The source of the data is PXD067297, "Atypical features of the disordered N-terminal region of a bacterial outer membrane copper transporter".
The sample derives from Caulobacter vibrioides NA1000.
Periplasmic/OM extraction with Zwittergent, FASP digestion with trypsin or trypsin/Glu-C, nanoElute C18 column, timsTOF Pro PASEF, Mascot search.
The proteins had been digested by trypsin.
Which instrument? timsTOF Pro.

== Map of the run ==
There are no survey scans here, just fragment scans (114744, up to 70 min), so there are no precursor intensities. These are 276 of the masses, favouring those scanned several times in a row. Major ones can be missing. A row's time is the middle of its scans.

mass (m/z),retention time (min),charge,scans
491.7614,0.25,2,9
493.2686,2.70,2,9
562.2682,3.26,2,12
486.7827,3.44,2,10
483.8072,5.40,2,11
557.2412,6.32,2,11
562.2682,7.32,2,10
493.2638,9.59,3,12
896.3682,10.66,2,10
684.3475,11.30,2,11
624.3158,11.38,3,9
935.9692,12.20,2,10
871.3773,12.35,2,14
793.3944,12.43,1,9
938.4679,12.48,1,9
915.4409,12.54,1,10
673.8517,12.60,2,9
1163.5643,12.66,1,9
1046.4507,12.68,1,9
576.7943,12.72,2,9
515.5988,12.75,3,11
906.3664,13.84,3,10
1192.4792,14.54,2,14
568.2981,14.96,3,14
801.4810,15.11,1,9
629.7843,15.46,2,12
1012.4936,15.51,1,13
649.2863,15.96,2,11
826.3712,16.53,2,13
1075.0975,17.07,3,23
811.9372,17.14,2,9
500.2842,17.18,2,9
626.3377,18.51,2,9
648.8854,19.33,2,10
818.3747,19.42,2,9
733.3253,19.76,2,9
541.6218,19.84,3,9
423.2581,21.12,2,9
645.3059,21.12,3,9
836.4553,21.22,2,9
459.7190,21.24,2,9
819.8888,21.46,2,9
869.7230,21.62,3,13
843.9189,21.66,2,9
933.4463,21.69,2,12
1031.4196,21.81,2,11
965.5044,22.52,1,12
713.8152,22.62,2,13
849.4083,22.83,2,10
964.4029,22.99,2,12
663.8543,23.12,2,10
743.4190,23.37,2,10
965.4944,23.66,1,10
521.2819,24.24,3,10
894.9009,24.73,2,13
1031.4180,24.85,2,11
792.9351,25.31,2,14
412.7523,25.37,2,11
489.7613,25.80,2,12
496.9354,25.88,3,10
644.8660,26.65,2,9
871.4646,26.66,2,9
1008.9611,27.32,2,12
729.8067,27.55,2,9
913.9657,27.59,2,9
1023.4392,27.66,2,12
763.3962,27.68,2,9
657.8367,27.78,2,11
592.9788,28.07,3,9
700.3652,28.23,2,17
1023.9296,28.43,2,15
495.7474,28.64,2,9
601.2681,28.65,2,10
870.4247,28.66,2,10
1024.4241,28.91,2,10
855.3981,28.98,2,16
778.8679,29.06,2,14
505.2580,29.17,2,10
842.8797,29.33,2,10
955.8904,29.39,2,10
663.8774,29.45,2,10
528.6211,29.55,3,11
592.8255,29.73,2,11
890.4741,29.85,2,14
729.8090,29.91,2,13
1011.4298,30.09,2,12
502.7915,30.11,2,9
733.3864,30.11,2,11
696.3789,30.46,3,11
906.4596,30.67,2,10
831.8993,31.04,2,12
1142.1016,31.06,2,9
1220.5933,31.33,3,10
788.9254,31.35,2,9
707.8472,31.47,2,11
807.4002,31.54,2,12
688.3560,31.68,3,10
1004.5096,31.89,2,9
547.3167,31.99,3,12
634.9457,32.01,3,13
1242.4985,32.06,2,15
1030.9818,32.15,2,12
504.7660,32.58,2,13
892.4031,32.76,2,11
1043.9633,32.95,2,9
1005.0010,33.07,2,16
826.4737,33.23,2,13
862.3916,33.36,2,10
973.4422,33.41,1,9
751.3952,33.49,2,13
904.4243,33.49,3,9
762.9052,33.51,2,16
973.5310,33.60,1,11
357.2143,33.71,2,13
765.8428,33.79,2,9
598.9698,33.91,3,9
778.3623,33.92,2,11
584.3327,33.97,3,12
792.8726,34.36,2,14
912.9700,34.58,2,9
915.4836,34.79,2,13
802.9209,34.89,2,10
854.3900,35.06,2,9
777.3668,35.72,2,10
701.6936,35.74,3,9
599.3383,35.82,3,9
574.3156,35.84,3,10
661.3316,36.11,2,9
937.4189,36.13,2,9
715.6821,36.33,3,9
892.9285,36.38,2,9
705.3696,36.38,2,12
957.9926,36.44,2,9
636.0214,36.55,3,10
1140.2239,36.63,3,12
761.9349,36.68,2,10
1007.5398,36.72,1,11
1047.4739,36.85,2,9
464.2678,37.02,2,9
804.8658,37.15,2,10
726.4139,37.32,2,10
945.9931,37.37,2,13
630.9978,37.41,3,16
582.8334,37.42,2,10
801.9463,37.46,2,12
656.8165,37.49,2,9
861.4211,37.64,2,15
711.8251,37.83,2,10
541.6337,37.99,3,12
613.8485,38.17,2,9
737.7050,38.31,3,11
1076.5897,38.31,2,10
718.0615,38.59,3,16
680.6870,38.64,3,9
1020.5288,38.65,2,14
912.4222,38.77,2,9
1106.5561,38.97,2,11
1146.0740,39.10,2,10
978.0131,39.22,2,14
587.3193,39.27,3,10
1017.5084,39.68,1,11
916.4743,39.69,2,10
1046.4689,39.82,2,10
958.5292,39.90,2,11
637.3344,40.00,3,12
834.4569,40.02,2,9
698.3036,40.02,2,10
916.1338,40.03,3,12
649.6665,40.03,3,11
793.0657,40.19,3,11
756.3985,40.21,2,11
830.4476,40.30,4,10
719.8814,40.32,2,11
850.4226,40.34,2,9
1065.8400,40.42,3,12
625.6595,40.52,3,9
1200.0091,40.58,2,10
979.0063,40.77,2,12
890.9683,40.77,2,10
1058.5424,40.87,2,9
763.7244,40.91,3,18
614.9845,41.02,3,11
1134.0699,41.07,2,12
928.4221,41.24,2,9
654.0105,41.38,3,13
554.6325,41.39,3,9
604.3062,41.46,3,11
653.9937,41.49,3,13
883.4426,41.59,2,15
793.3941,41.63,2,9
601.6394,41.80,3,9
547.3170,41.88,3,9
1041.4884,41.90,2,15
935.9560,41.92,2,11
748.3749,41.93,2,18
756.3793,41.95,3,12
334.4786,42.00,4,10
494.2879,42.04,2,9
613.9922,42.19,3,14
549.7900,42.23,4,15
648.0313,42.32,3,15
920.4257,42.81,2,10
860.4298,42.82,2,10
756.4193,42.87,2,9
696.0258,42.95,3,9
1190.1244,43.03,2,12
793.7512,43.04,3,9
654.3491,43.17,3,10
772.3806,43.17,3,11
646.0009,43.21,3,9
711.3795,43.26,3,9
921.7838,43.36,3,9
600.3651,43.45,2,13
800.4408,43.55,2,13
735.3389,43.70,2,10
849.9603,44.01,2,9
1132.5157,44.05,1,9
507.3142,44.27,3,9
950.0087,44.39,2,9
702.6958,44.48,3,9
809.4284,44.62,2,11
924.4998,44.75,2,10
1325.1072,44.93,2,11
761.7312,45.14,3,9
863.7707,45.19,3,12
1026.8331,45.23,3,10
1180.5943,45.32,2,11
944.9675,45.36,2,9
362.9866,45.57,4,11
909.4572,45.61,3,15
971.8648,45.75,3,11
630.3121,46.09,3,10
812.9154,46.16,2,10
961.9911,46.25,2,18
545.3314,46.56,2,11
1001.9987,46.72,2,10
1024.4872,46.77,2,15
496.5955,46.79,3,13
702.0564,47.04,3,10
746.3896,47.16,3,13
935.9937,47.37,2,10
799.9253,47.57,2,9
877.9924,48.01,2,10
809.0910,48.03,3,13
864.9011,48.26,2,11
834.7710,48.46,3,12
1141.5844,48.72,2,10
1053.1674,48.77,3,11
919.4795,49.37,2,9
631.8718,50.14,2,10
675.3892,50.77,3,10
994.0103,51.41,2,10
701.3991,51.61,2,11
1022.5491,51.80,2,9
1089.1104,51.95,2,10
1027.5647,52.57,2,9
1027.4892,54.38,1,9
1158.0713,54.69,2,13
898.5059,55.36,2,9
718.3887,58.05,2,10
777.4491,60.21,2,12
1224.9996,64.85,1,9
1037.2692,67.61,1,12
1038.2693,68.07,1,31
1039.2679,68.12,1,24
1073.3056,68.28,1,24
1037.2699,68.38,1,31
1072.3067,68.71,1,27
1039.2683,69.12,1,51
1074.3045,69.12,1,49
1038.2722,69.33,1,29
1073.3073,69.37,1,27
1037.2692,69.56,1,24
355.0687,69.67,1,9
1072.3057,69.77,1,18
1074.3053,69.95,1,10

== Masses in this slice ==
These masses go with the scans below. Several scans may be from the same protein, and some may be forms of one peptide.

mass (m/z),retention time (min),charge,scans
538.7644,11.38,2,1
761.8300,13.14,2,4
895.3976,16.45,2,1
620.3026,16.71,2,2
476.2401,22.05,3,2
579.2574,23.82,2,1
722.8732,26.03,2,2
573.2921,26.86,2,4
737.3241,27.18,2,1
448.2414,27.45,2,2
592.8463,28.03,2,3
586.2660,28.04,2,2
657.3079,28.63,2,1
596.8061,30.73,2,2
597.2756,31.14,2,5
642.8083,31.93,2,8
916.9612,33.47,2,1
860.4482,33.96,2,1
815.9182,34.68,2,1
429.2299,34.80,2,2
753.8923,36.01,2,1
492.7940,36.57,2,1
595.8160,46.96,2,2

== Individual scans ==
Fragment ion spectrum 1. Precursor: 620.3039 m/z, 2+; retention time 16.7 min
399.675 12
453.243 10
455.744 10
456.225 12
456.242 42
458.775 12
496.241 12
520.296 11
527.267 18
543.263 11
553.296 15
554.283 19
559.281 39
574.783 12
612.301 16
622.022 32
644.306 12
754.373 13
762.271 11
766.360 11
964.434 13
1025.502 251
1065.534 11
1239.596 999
Best hit: VDDRDLYSTR
How sure: strong, 90%
From: TonB-dependent receptor (CCNA_03263, A0A0H3CCQ2)
Ions assigned:
| m/z | ion |
|---|---|
| 1239.596 | parent |
| 1025.502 | y8 |
| 754.373 | y6 |
| 964.434 | b8 |
| 455.744 | y7(2+) |

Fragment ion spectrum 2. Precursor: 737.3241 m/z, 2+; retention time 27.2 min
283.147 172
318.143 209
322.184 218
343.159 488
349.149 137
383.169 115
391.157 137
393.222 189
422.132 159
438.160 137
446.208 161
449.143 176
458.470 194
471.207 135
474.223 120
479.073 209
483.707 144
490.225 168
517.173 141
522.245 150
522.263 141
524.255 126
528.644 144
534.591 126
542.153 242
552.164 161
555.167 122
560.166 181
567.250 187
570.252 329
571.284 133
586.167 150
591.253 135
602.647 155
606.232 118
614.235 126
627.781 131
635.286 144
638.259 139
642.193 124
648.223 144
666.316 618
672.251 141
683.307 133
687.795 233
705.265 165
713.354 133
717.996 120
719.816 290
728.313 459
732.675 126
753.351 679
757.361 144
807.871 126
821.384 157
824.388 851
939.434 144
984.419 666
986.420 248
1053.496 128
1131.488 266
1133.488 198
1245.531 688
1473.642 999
Best hit: VENFC(cam)ASGSEAFR
How sure: very strong, 99%
From: Acetyl-CoA acetyltransferase (CCNA_01499, A0A0H3C9J3)
Ions assigned:
| m/z | ion |
|---|---|
| 1473.642 | parent |
| 824.388 | y8 |
| 1245.531 | y11 |
| 753.351 | y7 |
| 984.419 | y9 |
| 666.316 | y6 |
| 343.159 | b3 |
| 728.313 | parent-18(2+) |
| 1131.488 | y10 |
| 687.795 | y12(2+) |
| 322.184 | y2 |
| 393.222 | y3 |
| 490.225 | b4 |
| 483.707 | y9-18(2+) |
| 522.263 | y4 |
| 391.157 | int(ENF) |

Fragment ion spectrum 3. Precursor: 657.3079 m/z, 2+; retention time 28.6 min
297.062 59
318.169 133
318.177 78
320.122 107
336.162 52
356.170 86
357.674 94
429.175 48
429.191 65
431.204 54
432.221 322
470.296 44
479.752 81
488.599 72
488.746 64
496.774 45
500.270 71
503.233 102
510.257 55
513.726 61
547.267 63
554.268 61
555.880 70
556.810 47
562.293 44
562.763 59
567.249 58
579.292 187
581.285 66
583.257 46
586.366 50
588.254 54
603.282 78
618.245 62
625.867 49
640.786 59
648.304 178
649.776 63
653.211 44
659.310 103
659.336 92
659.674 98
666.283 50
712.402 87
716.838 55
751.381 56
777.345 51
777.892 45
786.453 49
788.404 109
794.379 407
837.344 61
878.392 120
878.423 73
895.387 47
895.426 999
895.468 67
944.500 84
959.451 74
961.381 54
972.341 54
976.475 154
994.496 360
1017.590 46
Best hit: DGFVTNTFNGNK
How sure: very strong, 99%
From: TonB-dependent receptor (CCNA_03263, A0A0H3CCQ2)
Ions assigned:
| m/z | ion |
|---|---|
| 895.426 | y8 |
| 794.379 | y7 |
| 994.496 | y9 |
| 432.221 | y4 |
| 579.292 | y5 |
| 648.304 | parent-18(2+) |
| 878.392 | y8-17 |
| 320.122 | b3 |
| 318.177 | y3 |
| 488.746 | y9-18(2+) |

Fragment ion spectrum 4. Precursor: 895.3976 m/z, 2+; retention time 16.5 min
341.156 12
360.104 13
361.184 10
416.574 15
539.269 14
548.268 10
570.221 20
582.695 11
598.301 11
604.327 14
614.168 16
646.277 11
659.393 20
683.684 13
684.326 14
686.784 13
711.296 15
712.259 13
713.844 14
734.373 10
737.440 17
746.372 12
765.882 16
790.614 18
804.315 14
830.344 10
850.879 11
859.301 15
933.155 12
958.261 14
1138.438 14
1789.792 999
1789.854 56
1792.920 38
Best hit: (pyro)-QRYEDEGNPYHATAR
How sure: weak, 60%
Other possibilities: none of these [weak, 40%]
From: Methylcrotonyl-CoA carboxylase carboxyl transferase subunit (CCNA_02252, A0A0H3CBL1), if the peptide is right
Ions assigned:
| m/z | ion |
|---|---|
| 1789.792 | parent |
| 804.315 | b6 |
| 686.784 | b11(2+) |

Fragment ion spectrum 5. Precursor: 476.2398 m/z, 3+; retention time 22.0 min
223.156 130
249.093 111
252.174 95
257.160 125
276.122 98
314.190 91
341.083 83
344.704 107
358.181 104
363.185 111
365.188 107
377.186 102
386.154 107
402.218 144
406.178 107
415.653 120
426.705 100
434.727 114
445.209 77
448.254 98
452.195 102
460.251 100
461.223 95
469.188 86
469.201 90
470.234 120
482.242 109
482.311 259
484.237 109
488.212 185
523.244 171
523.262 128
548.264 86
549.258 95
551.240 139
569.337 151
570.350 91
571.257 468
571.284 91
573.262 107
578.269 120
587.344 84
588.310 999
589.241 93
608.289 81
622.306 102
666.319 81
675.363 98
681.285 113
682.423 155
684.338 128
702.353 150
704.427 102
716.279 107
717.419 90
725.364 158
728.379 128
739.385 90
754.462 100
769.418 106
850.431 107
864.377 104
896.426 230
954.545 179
Best hit: unidentified

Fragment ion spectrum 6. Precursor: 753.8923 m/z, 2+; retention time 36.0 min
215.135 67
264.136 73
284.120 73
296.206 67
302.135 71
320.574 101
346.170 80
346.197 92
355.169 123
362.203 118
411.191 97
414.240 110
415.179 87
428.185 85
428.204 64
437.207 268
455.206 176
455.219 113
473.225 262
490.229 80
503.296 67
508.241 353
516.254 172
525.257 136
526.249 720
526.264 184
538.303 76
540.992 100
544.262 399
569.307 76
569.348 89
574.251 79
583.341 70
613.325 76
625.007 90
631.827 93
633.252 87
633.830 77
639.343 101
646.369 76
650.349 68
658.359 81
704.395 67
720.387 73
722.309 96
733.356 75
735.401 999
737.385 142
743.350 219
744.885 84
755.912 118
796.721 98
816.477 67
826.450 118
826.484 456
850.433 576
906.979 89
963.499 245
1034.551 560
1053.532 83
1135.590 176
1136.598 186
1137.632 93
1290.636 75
Best hit: EIETALDPIYQSK
How sure: very strong, 99%
From: TonB-dependent receptor (CCNA_03263, A0A0H3CCQ2)
Ions assigned:
| m/z | ion |
|---|---|
| 735.401 | y6 |
| 526.249 | b5-18 |
| 850.433 | y7 |
| 1034.551 | y9 |
| 544.262 | b5 |
| 508.241 | y4-17 |
| 473.225 | b4 |
| 963.499 | y8 |
| 1136.598 | y10 13C |
| 1135.590 | y10 |
| 525.257 | y4 |
| 362.203 | y3 |
| 455.219 | b4-18 |
| 639.343 | b6-18 |
| 744.885 | parent-18(2+) |
| 302.135 | int(ETA) |

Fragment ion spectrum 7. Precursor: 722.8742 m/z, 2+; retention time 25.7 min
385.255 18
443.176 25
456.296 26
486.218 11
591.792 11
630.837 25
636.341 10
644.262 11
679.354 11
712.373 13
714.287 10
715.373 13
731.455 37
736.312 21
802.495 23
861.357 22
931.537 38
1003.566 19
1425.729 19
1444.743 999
Best hit: SPEEAEAFKAPIR
How sure: very strong, 99%
From: Methylcrotonyl-CoA carboxylase carboxyl transferase subunit (CCNA_02252, A0A0H3CBL1)
Ions assigned:
| m/z | ion |
|---|---|
| 1444.743 | parent |
| 931.537 | y8 |
| 731.455 | y6 |
| 456.296 | y4 |
| 443.176 | b4 |
| 630.837 | y11(2+) |
| 802.495 | y7 |
| 861.357 | b8 |
| 385.255 | y3 |
| 679.354 | y12(2+) |
| 486.218 | b9-18(2+) |
| 714.287 | b7 |

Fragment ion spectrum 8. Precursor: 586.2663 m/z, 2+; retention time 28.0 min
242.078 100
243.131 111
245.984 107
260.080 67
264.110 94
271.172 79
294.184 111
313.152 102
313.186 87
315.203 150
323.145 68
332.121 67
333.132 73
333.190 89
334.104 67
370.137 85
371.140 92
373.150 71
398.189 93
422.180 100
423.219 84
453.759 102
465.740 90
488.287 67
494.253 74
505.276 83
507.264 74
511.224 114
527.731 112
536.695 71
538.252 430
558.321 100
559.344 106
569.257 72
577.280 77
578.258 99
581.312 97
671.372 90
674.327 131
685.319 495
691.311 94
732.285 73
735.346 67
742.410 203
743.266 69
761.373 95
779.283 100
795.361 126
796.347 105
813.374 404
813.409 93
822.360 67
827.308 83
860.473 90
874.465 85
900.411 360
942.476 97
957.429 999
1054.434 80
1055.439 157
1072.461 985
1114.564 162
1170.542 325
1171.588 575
Best hit: VDGSQFDEFK
How sure: very strong, 99%
From: Methylcrotonyl-CoA carboxylase carboxyl transferase subunit (CCNA_02252, A0A0H3CBL1)
Ions assigned:
| m/z | ion |
|---|---|
| 957.429 | y8 |
| 1072.461 | y9 |
| 685.319 | y5 |
| 538.252 | y4 |
| 813.374 | y6 |
| 900.411 | y7 |
| 1055.439 | y9-17 |
| 795.361 | y6-18 |
| 527.731 | y9-18(2+) |
| 294.184 | y2 |
| 796.347 | y6-17 |
| 398.189 | y6-18(2+) |
| 423.219 | y3 |
| 1054.434 | y9-18 |
| 732.285 | b7-17 |

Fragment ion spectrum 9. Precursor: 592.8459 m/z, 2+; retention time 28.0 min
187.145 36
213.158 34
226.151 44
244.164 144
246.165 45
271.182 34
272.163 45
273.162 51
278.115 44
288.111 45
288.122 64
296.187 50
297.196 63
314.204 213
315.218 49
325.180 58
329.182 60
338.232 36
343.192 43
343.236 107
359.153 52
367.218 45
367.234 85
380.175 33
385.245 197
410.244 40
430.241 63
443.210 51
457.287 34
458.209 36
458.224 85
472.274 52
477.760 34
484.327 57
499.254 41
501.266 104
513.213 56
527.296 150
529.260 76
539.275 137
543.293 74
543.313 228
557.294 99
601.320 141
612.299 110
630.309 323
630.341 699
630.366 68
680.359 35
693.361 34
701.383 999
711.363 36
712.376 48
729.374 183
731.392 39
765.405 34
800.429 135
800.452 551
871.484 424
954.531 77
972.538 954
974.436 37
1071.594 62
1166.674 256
Best hit: LVTAVASAEVPK
How sure: very strong, 99%
From: Methylcrotonyl-CoA carboxylase carboxyl transferase subunit (CCNA_02252, A0A0H3CBL1)
Ions assigned:
| m/z | ion |
|---|---|
| 701.383 | y7 |
| 972.538 | y10 |
| 630.341 | y6 |
| 800.452 | y8 |
| 871.484 | y9 |
| 543.313 | y5 |
| 314.204 | b3 |
| 385.245 | b4 |
| 527.296 | y11-18(2+) |
| 244.164 | y2 |
| 343.236 | y3 |
| 367.234 | b4-18 |
| 954.531 | y10-18 |
| 1071.594 | y11 |
| 329.182 | int(AVAS) |
| 472.274 | y4 |
| 359.153 | int(ASAE) |
| 213.158 | b2 |
| 477.760 | y10-18(2+) |

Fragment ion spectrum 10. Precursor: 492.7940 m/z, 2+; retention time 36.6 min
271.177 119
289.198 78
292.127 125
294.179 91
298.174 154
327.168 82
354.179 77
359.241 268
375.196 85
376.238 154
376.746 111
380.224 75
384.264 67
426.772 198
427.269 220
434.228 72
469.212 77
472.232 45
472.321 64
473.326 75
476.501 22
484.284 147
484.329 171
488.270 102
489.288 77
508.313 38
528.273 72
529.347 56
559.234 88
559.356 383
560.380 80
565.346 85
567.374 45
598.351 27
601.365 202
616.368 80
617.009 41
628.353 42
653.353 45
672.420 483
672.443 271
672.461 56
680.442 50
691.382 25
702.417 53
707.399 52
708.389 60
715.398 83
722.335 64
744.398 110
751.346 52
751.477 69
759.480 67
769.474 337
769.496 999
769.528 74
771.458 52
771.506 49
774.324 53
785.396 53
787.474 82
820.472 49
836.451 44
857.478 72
Best hit: GGTPLSIALR
How sure: very strong, 99%
From: Acetyl-CoA acetyltransferase (CCNA_01499, A0A0H3C9J3)
Ions assigned:
| m/z | ion |
|---|---|
| 769.496 | y7 |
| 559.356 | y5 |
| 672.443 | y6 |
| 359.241 | y3 |
| 426.772 | y8-18(2+) |
| 298.174 | int(PLS) |
| 484.284 | parent-17(2+) |
| 271.177 | y2-17 |
| 751.477 | y7-18 |
| 472.321 | y4 |

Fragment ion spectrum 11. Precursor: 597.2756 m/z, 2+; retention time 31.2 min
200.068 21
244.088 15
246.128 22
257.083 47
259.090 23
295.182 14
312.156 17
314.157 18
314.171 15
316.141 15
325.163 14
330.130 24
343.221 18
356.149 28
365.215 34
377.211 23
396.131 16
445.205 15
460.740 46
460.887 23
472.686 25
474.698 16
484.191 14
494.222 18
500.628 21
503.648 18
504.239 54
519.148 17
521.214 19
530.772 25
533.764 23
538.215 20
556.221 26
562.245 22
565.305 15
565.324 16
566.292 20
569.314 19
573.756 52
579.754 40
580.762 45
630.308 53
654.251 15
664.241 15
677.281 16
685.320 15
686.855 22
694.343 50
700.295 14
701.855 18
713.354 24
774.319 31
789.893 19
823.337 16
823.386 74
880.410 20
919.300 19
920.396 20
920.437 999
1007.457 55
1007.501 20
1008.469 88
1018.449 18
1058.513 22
Best hit: WSPEEAEAFK
How sure: very strong, 99%
From: Methylcrotonyl-CoA carboxylase carboxyl transferase subunit (CCNA_02252, A0A0H3CBL1)
Ions assigned:
| m/z | ion |
|---|---|
| 920.437 | y8 |
| 823.386 | y7 |
| 504.239 | y9(2+) |
| 694.343 | y6 |
| 365.215 | y3 |
| 356.149 | int(PEE) |
| 330.130 | int(EEA) |
| 565.305 | y5 |
| 700.295 | b6 |

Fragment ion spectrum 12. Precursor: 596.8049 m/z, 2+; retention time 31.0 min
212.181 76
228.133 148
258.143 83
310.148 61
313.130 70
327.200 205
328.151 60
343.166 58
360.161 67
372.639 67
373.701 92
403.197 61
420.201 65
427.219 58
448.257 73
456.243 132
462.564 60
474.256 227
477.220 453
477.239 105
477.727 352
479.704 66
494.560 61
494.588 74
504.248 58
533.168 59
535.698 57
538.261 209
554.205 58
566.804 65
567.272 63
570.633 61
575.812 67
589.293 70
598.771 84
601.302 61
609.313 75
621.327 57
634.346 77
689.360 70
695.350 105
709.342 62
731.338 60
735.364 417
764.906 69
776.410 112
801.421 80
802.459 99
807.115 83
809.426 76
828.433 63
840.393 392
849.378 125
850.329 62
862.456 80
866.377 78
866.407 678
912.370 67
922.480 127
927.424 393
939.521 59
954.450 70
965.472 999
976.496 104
Best hit: VQVMFNPTEK
How sure: strong, 90%
From: TonB-dependent receptor (CCNA_03263, A0A0H3CCQ2)
Ions assigned:
| m/z | ion |
|---|---|
| 965.472 | y8 |
| 866.407 | y7 |
| 735.364 | y6 |
| 474.256 | y4 |
| 538.261 | y9-18(2+) |
| 327.200 | b3 |
| 228.133 | b2 |
| 456.243 | y4-18 |
| 849.378 | y7-17 |
| 258.143 | y2-18 |
| 328.151 | int(PTE) |

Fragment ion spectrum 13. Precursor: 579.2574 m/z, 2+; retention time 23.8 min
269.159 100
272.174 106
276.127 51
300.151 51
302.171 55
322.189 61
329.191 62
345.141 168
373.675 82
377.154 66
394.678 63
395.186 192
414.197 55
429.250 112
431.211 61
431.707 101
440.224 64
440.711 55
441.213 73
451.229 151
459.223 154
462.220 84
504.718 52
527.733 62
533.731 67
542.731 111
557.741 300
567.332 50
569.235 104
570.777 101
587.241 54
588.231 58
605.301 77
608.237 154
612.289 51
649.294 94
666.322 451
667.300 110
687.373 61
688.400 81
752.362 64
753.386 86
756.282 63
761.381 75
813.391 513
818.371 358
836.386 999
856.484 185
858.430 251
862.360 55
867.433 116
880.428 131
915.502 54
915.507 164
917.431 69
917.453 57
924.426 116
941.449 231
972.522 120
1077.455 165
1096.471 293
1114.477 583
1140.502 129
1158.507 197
Best hit: SEQFSQEFR
How sure: strong, 90%
From: TonB-dependent receptor (CCNA_03263, A0A0H3CCQ2)
Ions assigned:
| m/z | ion |
|---|---|
| 813.391 | y6 |
| 666.322 | y5 |
| 941.449 | y7 |
| 345.141 | b3 |
| 451.229 | y3 |
| 924.426 | y7-17 |
| 649.294 | y5-17 |
| 462.220 | y7-18(2+) |
| 322.189 | y2 |

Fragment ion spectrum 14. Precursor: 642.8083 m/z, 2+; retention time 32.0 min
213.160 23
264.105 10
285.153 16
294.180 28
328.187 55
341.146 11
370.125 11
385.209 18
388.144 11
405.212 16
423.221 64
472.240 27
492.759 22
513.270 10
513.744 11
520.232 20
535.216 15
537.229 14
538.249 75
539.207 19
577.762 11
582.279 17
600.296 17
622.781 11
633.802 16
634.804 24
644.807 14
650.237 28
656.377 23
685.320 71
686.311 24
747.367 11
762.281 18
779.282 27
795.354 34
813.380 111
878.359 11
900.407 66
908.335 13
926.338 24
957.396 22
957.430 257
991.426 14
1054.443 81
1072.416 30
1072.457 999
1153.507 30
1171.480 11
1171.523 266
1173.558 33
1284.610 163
Relative to scan 8, the neutral mass is about 113.08 Da heavier. Shared peaks include that scan's y2, y3, y4, y5, y6, y7, y8 and y9.
Best hit: IVDGSQFDEFK
How sure: very strong, 99%
From: Methylcrotonyl-CoA carboxylase carboxyl transferase subunit (CCNA_02252, A0A0H3CBL1)
Ions assigned:
| m/z | ion |
|---|---|
| 1072.457 | y9 |
| 1171.523 | y10 |
| 957.430 | y8 |
| 1284.610 | parent |
| 813.380 | y6 |
| 1054.443 | y9-18 |
| 538.249 | y4 |
| 685.320 | y5 |
| 900.407 | y7 |
| 423.221 | y3 |
| 328.187 | b3 |
| 1153.507 | y10-18 |
| 294.180 | y2 |
| 472.240 | b5 |
| 213.160 | b2 |
| 520.232 | y4-18 |
| 385.209 | b4 |
| 600.296 | b6 |
| 582.279 | b6-18 |
| 633.802 | parent-18(2+) |
| 405.212 | y3-18 |
| 991.426 | b9 |
| 747.367 | b7 |
| 388.144 | int(DGSQ) |

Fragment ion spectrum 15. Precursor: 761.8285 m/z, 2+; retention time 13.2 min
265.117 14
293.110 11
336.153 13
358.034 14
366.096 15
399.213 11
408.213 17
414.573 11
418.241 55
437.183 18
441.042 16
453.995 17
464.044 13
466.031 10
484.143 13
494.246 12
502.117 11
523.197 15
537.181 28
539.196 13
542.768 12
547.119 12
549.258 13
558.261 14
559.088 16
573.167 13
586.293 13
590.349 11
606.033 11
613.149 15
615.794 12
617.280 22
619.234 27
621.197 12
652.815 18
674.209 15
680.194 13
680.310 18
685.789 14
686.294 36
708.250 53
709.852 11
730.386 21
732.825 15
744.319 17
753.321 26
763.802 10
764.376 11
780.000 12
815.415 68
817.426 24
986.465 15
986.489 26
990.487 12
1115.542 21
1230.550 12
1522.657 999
Best hit: YEDEGNPYHATAR
How sure: very strong, 99%
From: Methylcrotonyl-CoA carboxylase carboxyl transferase subunit (CCNA_02252, A0A0H3CBL1)
Ions assigned:
| m/z | ion |
|---|---|
| 1522.657 | parent |
| 815.415 | y7 |
| 418.241 | y4 |
| 708.250 | b6 |
| 537.181 | b4 |
| 986.489 | y9 |
| 753.321 | parent-17(2+) |
| 1115.542 | y10 |
| 680.310 | y12(2+) |
| 408.213 | y7(2+) |
| 265.117 | a2 |
| 558.261 | y10(2+) |
| 549.258 | y10-18(2+) |
| 1230.550 | y11 |
| 293.110 | b2 |
| 399.213 | y7-18(2+) |

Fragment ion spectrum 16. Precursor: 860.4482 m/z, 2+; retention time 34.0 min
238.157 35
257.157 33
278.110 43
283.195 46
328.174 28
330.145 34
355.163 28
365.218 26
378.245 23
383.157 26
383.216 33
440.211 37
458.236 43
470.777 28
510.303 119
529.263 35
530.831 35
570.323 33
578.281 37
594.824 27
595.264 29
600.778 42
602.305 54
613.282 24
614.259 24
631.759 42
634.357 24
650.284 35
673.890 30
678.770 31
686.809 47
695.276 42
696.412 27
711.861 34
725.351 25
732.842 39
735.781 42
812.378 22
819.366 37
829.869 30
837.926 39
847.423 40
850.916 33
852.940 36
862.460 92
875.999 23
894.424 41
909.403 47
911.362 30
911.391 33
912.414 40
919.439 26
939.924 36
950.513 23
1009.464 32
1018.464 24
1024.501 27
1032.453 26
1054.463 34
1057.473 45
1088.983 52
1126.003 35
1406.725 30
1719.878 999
Best hit: (cam)-PKLNSVIDASSDAFAK
How sure: very weak, 20%
Other possibilities: PK(cam)LNSVIDASSDAFAK [very weak, 20%]; none of these [weak, 60%]
The fragments leave the site open.
From: Methylcrotonyl-CoA carboxylase carboxyl transferase subunit (CCNA_02252, A0A0H3CBL1), if the peptide is right
Ions assigned (best match):
| m/z | ion |
|---|---|
| 510.303 | b4 |
| 696.412 | b6 |
| 1024.501 | y10 |
| 365.218 | y3 |
| 725.351 | y7 |
| 378.245 | b3-18 |

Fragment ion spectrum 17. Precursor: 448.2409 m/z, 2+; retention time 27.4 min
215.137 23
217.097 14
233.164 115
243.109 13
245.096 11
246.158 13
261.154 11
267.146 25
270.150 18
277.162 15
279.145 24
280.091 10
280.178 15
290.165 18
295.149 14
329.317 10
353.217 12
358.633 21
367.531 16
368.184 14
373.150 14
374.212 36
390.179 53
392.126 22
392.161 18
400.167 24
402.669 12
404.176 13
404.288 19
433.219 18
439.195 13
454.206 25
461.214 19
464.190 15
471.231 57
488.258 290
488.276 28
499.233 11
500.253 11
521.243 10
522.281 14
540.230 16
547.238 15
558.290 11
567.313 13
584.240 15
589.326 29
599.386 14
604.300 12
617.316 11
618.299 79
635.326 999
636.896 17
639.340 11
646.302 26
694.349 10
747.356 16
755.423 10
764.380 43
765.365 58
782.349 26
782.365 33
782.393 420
Best hit: IFFNQAR
How sure: very strong, 99%
From: Methylcrotonyl-CoA carboxylase carboxyl transferase subunit (CCNA_02252, A0A0H3CBL1)
Ions assigned:
| m/z | ion |
|---|---|
| 635.326 | y5 |
| 782.393 | y6 |
| 488.258 | y4 |
| 233.164 | a2 |
| 618.299 | y5-17 |
| 765.365 | y6-17 |
| 471.231 | y4-17 |
| 390.179 | int(FNQ) |
| 374.212 | y3 |
| 461.214 | int(FNQA) |
| 522.281 | b4 |
| 243.109 | int(NQ) |
| 246.158 | y2 |

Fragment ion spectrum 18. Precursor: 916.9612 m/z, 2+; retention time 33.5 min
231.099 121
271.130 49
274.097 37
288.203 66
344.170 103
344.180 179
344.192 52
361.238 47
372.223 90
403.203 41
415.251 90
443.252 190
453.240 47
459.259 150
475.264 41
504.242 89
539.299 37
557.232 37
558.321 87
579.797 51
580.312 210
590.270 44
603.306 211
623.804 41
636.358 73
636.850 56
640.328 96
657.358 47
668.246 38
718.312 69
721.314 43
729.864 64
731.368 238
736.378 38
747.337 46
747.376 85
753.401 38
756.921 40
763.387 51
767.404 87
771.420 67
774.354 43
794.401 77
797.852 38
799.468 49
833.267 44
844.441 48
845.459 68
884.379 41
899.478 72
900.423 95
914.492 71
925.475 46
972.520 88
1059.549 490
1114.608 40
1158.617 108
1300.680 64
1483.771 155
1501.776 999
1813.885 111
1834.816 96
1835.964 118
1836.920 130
Best hit: unassigned
A peptide near this m/z would explain some peaks: LMESAGETVDLQVSPQK (2+, m/z 916.46): y3 372.223, y4 459.259, y5 558.321, b7 718.312, y7 799.468, y8 914.492, y10 1114.608, y12 1300.680

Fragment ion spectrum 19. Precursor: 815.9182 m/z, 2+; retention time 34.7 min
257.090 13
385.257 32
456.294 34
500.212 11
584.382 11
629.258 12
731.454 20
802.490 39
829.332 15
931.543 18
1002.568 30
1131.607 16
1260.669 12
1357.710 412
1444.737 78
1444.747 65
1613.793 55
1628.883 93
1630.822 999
Against scan 7, this peptide measures about 186.09 Da heavier. Recurring here: scan 7's y3, y4, y6, y7 and y8. Moved by the same mass: scan 7's b4 to 629.258 (b5 here).
Best hit: WSPEEAEAFKAPIR
How sure: very strong, 99%
From: Methylcrotonyl-CoA carboxylase carboxyl transferase subunit (CCNA_02252, A0A0H3CBL1)
Ions assigned:
| m/z | ion |
|---|---|
| 1630.822 | parent |
| 1357.710 | y12 |
| 1444.747 | y13 |
| 802.490 | y7 |
| 456.294 | y4 |
| 385.257 | y3 |
| 1002.568 | y9 |
| 731.454 | y6 |
| 931.543 | y8 |
| 1131.607 | y10 |
| 829.332 | b7 |
| 1260.669 | y11 |
| 629.258 | b5 |
| 500.212 | b4 |
| 584.382 | y5 |

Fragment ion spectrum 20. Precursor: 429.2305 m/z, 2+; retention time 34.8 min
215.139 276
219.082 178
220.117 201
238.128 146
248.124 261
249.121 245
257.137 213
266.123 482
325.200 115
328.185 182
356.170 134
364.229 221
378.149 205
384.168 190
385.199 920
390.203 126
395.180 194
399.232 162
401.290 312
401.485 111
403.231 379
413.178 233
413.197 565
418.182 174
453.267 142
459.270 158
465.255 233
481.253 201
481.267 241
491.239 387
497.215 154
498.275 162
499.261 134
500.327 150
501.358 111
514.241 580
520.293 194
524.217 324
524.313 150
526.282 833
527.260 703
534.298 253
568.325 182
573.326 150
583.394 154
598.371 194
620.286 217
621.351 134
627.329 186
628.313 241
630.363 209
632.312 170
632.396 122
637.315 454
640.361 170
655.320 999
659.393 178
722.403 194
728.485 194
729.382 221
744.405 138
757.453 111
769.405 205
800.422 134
Best hit: GAHFIELA
How sure: very strong, 99%
From: Methylcrotonyl-CoA carboxylase carboxyl transferase subunit (CCNA_02252, A0A0H3CBL1)
Ions assigned:
| m/z | ion |
|---|---|
| 655.320 | b6 |
| 385.199 | a4 |
| 526.282 | b5 |
| 527.260 | int(HFIE) |
| 413.197 | b4 |
| 266.123 | b3 |
| 637.315 | b6-18 |
| 729.382 | y6 |
| 395.180 | b4-18 |
| 238.128 | a3 |
| 356.170 | int(AHF) |
| 800.422 | y7 |
| 390.203 | int(FIE) |

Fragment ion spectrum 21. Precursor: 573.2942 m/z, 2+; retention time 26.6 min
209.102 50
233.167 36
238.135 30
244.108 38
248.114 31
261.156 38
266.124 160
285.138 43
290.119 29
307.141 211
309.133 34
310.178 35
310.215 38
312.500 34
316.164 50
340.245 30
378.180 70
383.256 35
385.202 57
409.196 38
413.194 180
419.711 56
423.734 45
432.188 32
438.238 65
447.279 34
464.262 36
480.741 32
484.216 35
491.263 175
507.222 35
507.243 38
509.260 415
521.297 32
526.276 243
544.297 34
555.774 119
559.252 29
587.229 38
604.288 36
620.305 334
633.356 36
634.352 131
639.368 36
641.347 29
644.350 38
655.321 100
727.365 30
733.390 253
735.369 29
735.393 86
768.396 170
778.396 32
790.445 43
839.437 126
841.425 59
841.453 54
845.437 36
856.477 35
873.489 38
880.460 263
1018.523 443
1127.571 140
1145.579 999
Against scan 20, this peptide measures about 288.13 Da heavier. Recurring here: scan 20's b3, b4, b5 and b6.
Best hit: GAHFIELAC(cam)K
How sure: very strong, 99%
From: Methylcrotonyl-CoA carboxylase carboxyl transferase subunit (CCNA_02252, A0A0H3CBL1)
Ions assigned:
| m/z | ion |
|---|---|
| 1145.579 | parent |
| 509.260 | y8(2+) |
| 620.305 | y5 |
| 880.460 | y7 |
| 733.390 | y6 |
| 526.276 | b5 |
| 307.141 | y2 |
| 413.194 | b4 |
| 491.263 | y4 |
| 768.396 | b7 |
| 266.124 | b3 |
| 839.437 | b8 |
| 655.321 | b6 |
| 378.180 | y3 |
| 209.102 | int(AH) |
| 261.156 | int(FI) |
| 248.114 | b3-18 |
| 290.119 | y2-17 |

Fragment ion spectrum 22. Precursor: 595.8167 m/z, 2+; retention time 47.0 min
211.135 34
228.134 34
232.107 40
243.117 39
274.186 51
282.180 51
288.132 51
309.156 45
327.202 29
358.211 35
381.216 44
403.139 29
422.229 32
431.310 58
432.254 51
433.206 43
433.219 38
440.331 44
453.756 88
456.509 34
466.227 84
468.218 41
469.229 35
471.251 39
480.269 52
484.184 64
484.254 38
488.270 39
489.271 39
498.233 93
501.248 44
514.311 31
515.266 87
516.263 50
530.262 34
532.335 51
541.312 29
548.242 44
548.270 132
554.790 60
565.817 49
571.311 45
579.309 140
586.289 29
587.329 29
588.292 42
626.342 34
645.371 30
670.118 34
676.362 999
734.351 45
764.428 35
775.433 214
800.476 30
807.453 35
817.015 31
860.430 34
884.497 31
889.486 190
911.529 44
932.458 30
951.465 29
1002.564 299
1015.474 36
Best hit: GMLNVPIFGDK
How sure: very strong, 99%
From: TonB-dependent receptor (CCNA_03263, A0A0H3CCQ2)
Ions assigned:
| m/z | ion |
|---|---|
| 676.362 | y6 |
| 1002.564 | y9 |
| 775.433 | y7 |
| 889.486 | y8 |
| 579.309 | y5 |
| 498.233 | b5-17 |
| 515.266 | b5 |
| 466.227 | y4 |
| 433.206 | int(IFGD) |
| 358.211 | int(PIF) |
| 228.134 | int(LN) |
| 530.262 | int(PIFGD) |
| 327.202 | int(LNV) |

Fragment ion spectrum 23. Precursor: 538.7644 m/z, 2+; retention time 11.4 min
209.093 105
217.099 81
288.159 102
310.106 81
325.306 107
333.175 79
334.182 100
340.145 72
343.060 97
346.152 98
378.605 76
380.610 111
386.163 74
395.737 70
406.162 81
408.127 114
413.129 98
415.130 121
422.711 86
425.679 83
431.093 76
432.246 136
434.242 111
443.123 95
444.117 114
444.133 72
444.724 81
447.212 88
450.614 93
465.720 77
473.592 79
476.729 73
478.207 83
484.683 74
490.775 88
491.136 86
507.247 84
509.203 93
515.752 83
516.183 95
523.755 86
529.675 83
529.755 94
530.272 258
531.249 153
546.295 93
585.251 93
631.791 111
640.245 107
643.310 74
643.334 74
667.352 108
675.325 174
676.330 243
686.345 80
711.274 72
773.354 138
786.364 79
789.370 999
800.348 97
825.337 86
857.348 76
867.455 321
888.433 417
Best hit: TSVNENVDAK
How sure: very strong, 99%
From: TonB-dependent receptor (CCNA_03263, A0A0H3CCQ2)
Ions assigned:
| m/z | ion |
|---|---|
| 789.370 | y7 |
| 888.433 | y8 |
| 675.325 | y6 |
| 531.249 | b5 |
| 432.246 | y4 |
| 288.159 | b3 |
| 529.755 | parent-18(2+) |
| 546.295 | y5 |
| 444.724 | y8(2+) |
| 333.175 | y3 |

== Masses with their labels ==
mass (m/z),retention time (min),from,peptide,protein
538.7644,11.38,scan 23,TSVNENVDAK,TonB-dependent receptor (A0A0H3CCQ2)
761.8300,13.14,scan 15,YEDEGNPYHATAR,Methylcrotonyl-CoA carboxylase carboxyl transferase subunit (A0A0H3CBL1)
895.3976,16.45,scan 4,(pyro)-QRYEDEGNPYHATAR (uncertain),"Methylcrotonyl-CoA carboxylase carboxyl transferase subunit (A0A0H3CBL1), if the peptide is right"
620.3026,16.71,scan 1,VDDRDLYSTR,TonB-dependent receptor (A0A0H3CCQ2)
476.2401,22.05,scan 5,unlabelled,-
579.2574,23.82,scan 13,SEQFSQEFR,TonB-dependent receptor (A0A0H3CCQ2)
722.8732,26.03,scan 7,SPEEAEAFKAPIR,Methylcrotonyl-CoA carboxylase carboxyl transferase subunit (A0A0H3CBL1)
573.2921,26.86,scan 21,GAHFIELAC(cam)K,Methylcrotonyl-CoA carboxylase carboxyl transferase subunit (A0A0H3CBL1)
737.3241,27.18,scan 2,VENFC(cam)ASGSEAFR,Acetyl-CoA acetyltransferase (A0A0H3C9J3)
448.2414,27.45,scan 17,IFFNQAR,Methylcrotonyl-CoA carboxylase carboxyl transferase subunit (A0A0H3CBL1)
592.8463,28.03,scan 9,LVTAVASAEVPK,Methylcrotonyl-CoA carboxylase carboxyl transferase subunit (A0A0H3CBL1)
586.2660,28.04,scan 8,VDGSQFDEFK,Methylcrotonyl-CoA carboxylase carboxyl transferase subunit (A0A0H3CBL1)
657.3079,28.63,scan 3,DGFVTNTFNGNK,TonB-dependent receptor (A0A0H3CCQ2)
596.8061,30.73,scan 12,VQVMFNPTEK,TonB-dependent receptor (A0A0H3CCQ2)
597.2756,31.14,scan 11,WSPEEAEAFK,Methylcrotonyl-CoA carboxylase carboxyl transferase subunit (A0A0H3CBL1)
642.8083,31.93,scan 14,IVDGSQFDEFK,Methylcrotonyl-CoA carboxylase carboxyl transferase subunit (A0A0H3CBL1)
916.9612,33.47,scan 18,unlabelled,-
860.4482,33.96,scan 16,(cam)-PKLNSVIDASSDAFAK (only a guess),"Methylcrotonyl-CoA carboxylase carboxyl transferase subunit (A0A0H3CBL1), if the peptide is right"
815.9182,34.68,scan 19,WSPEEAEAFKAPIR,Methylcrotonyl-CoA carboxylase carboxyl transferase subunit (A0A0H3CBL1)
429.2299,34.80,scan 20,GAHFIELA,Methylcrotonyl-CoA carboxylase carboxyl transferase subunit (A0A0H3CBL1)
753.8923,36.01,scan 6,EIETALDPIYQSK,TonB-dependent receptor (A0A0H3CCQ2)
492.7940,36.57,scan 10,GGTPLSIALR,Acetyl-CoA acetyltransferase (A0A0H3C9J3)
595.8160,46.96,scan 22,GMLNVPIFGDK,TonB-dependent receptor (A0A0H3CCQ2)

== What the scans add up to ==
- Scans 1, 3, 6, 12, 13, 22 and 23: 7 peptides of TonB-dependent receptor (CCNA_03263, A0A0H3CCQ2). These scans cover residues 188-198, 211-242, 338-350, 426-434 and 671-680 of its 937 residues.
- Scans 2 and 10: 2 peptides of Acetyl-CoA acetyltransferase (CCNA_01499, A0A0H3C9J3). These scans cover residues 66-75 and 84-96 of its 400 residues.
- Scans 7, 8, 9, 11, 14, 15, 17, 19, 20 and 21: 10 peptides of Methylcrotonyl-CoA carboxylase carboxyl transferase subunit (CCNA_02252, A0A0H3CBL1). These scans cover residues 166-172, 310-320, 356-365, 397-408, 464-477 and 480-492 of its 530 residues. Scans 4 and 16 may belong here too.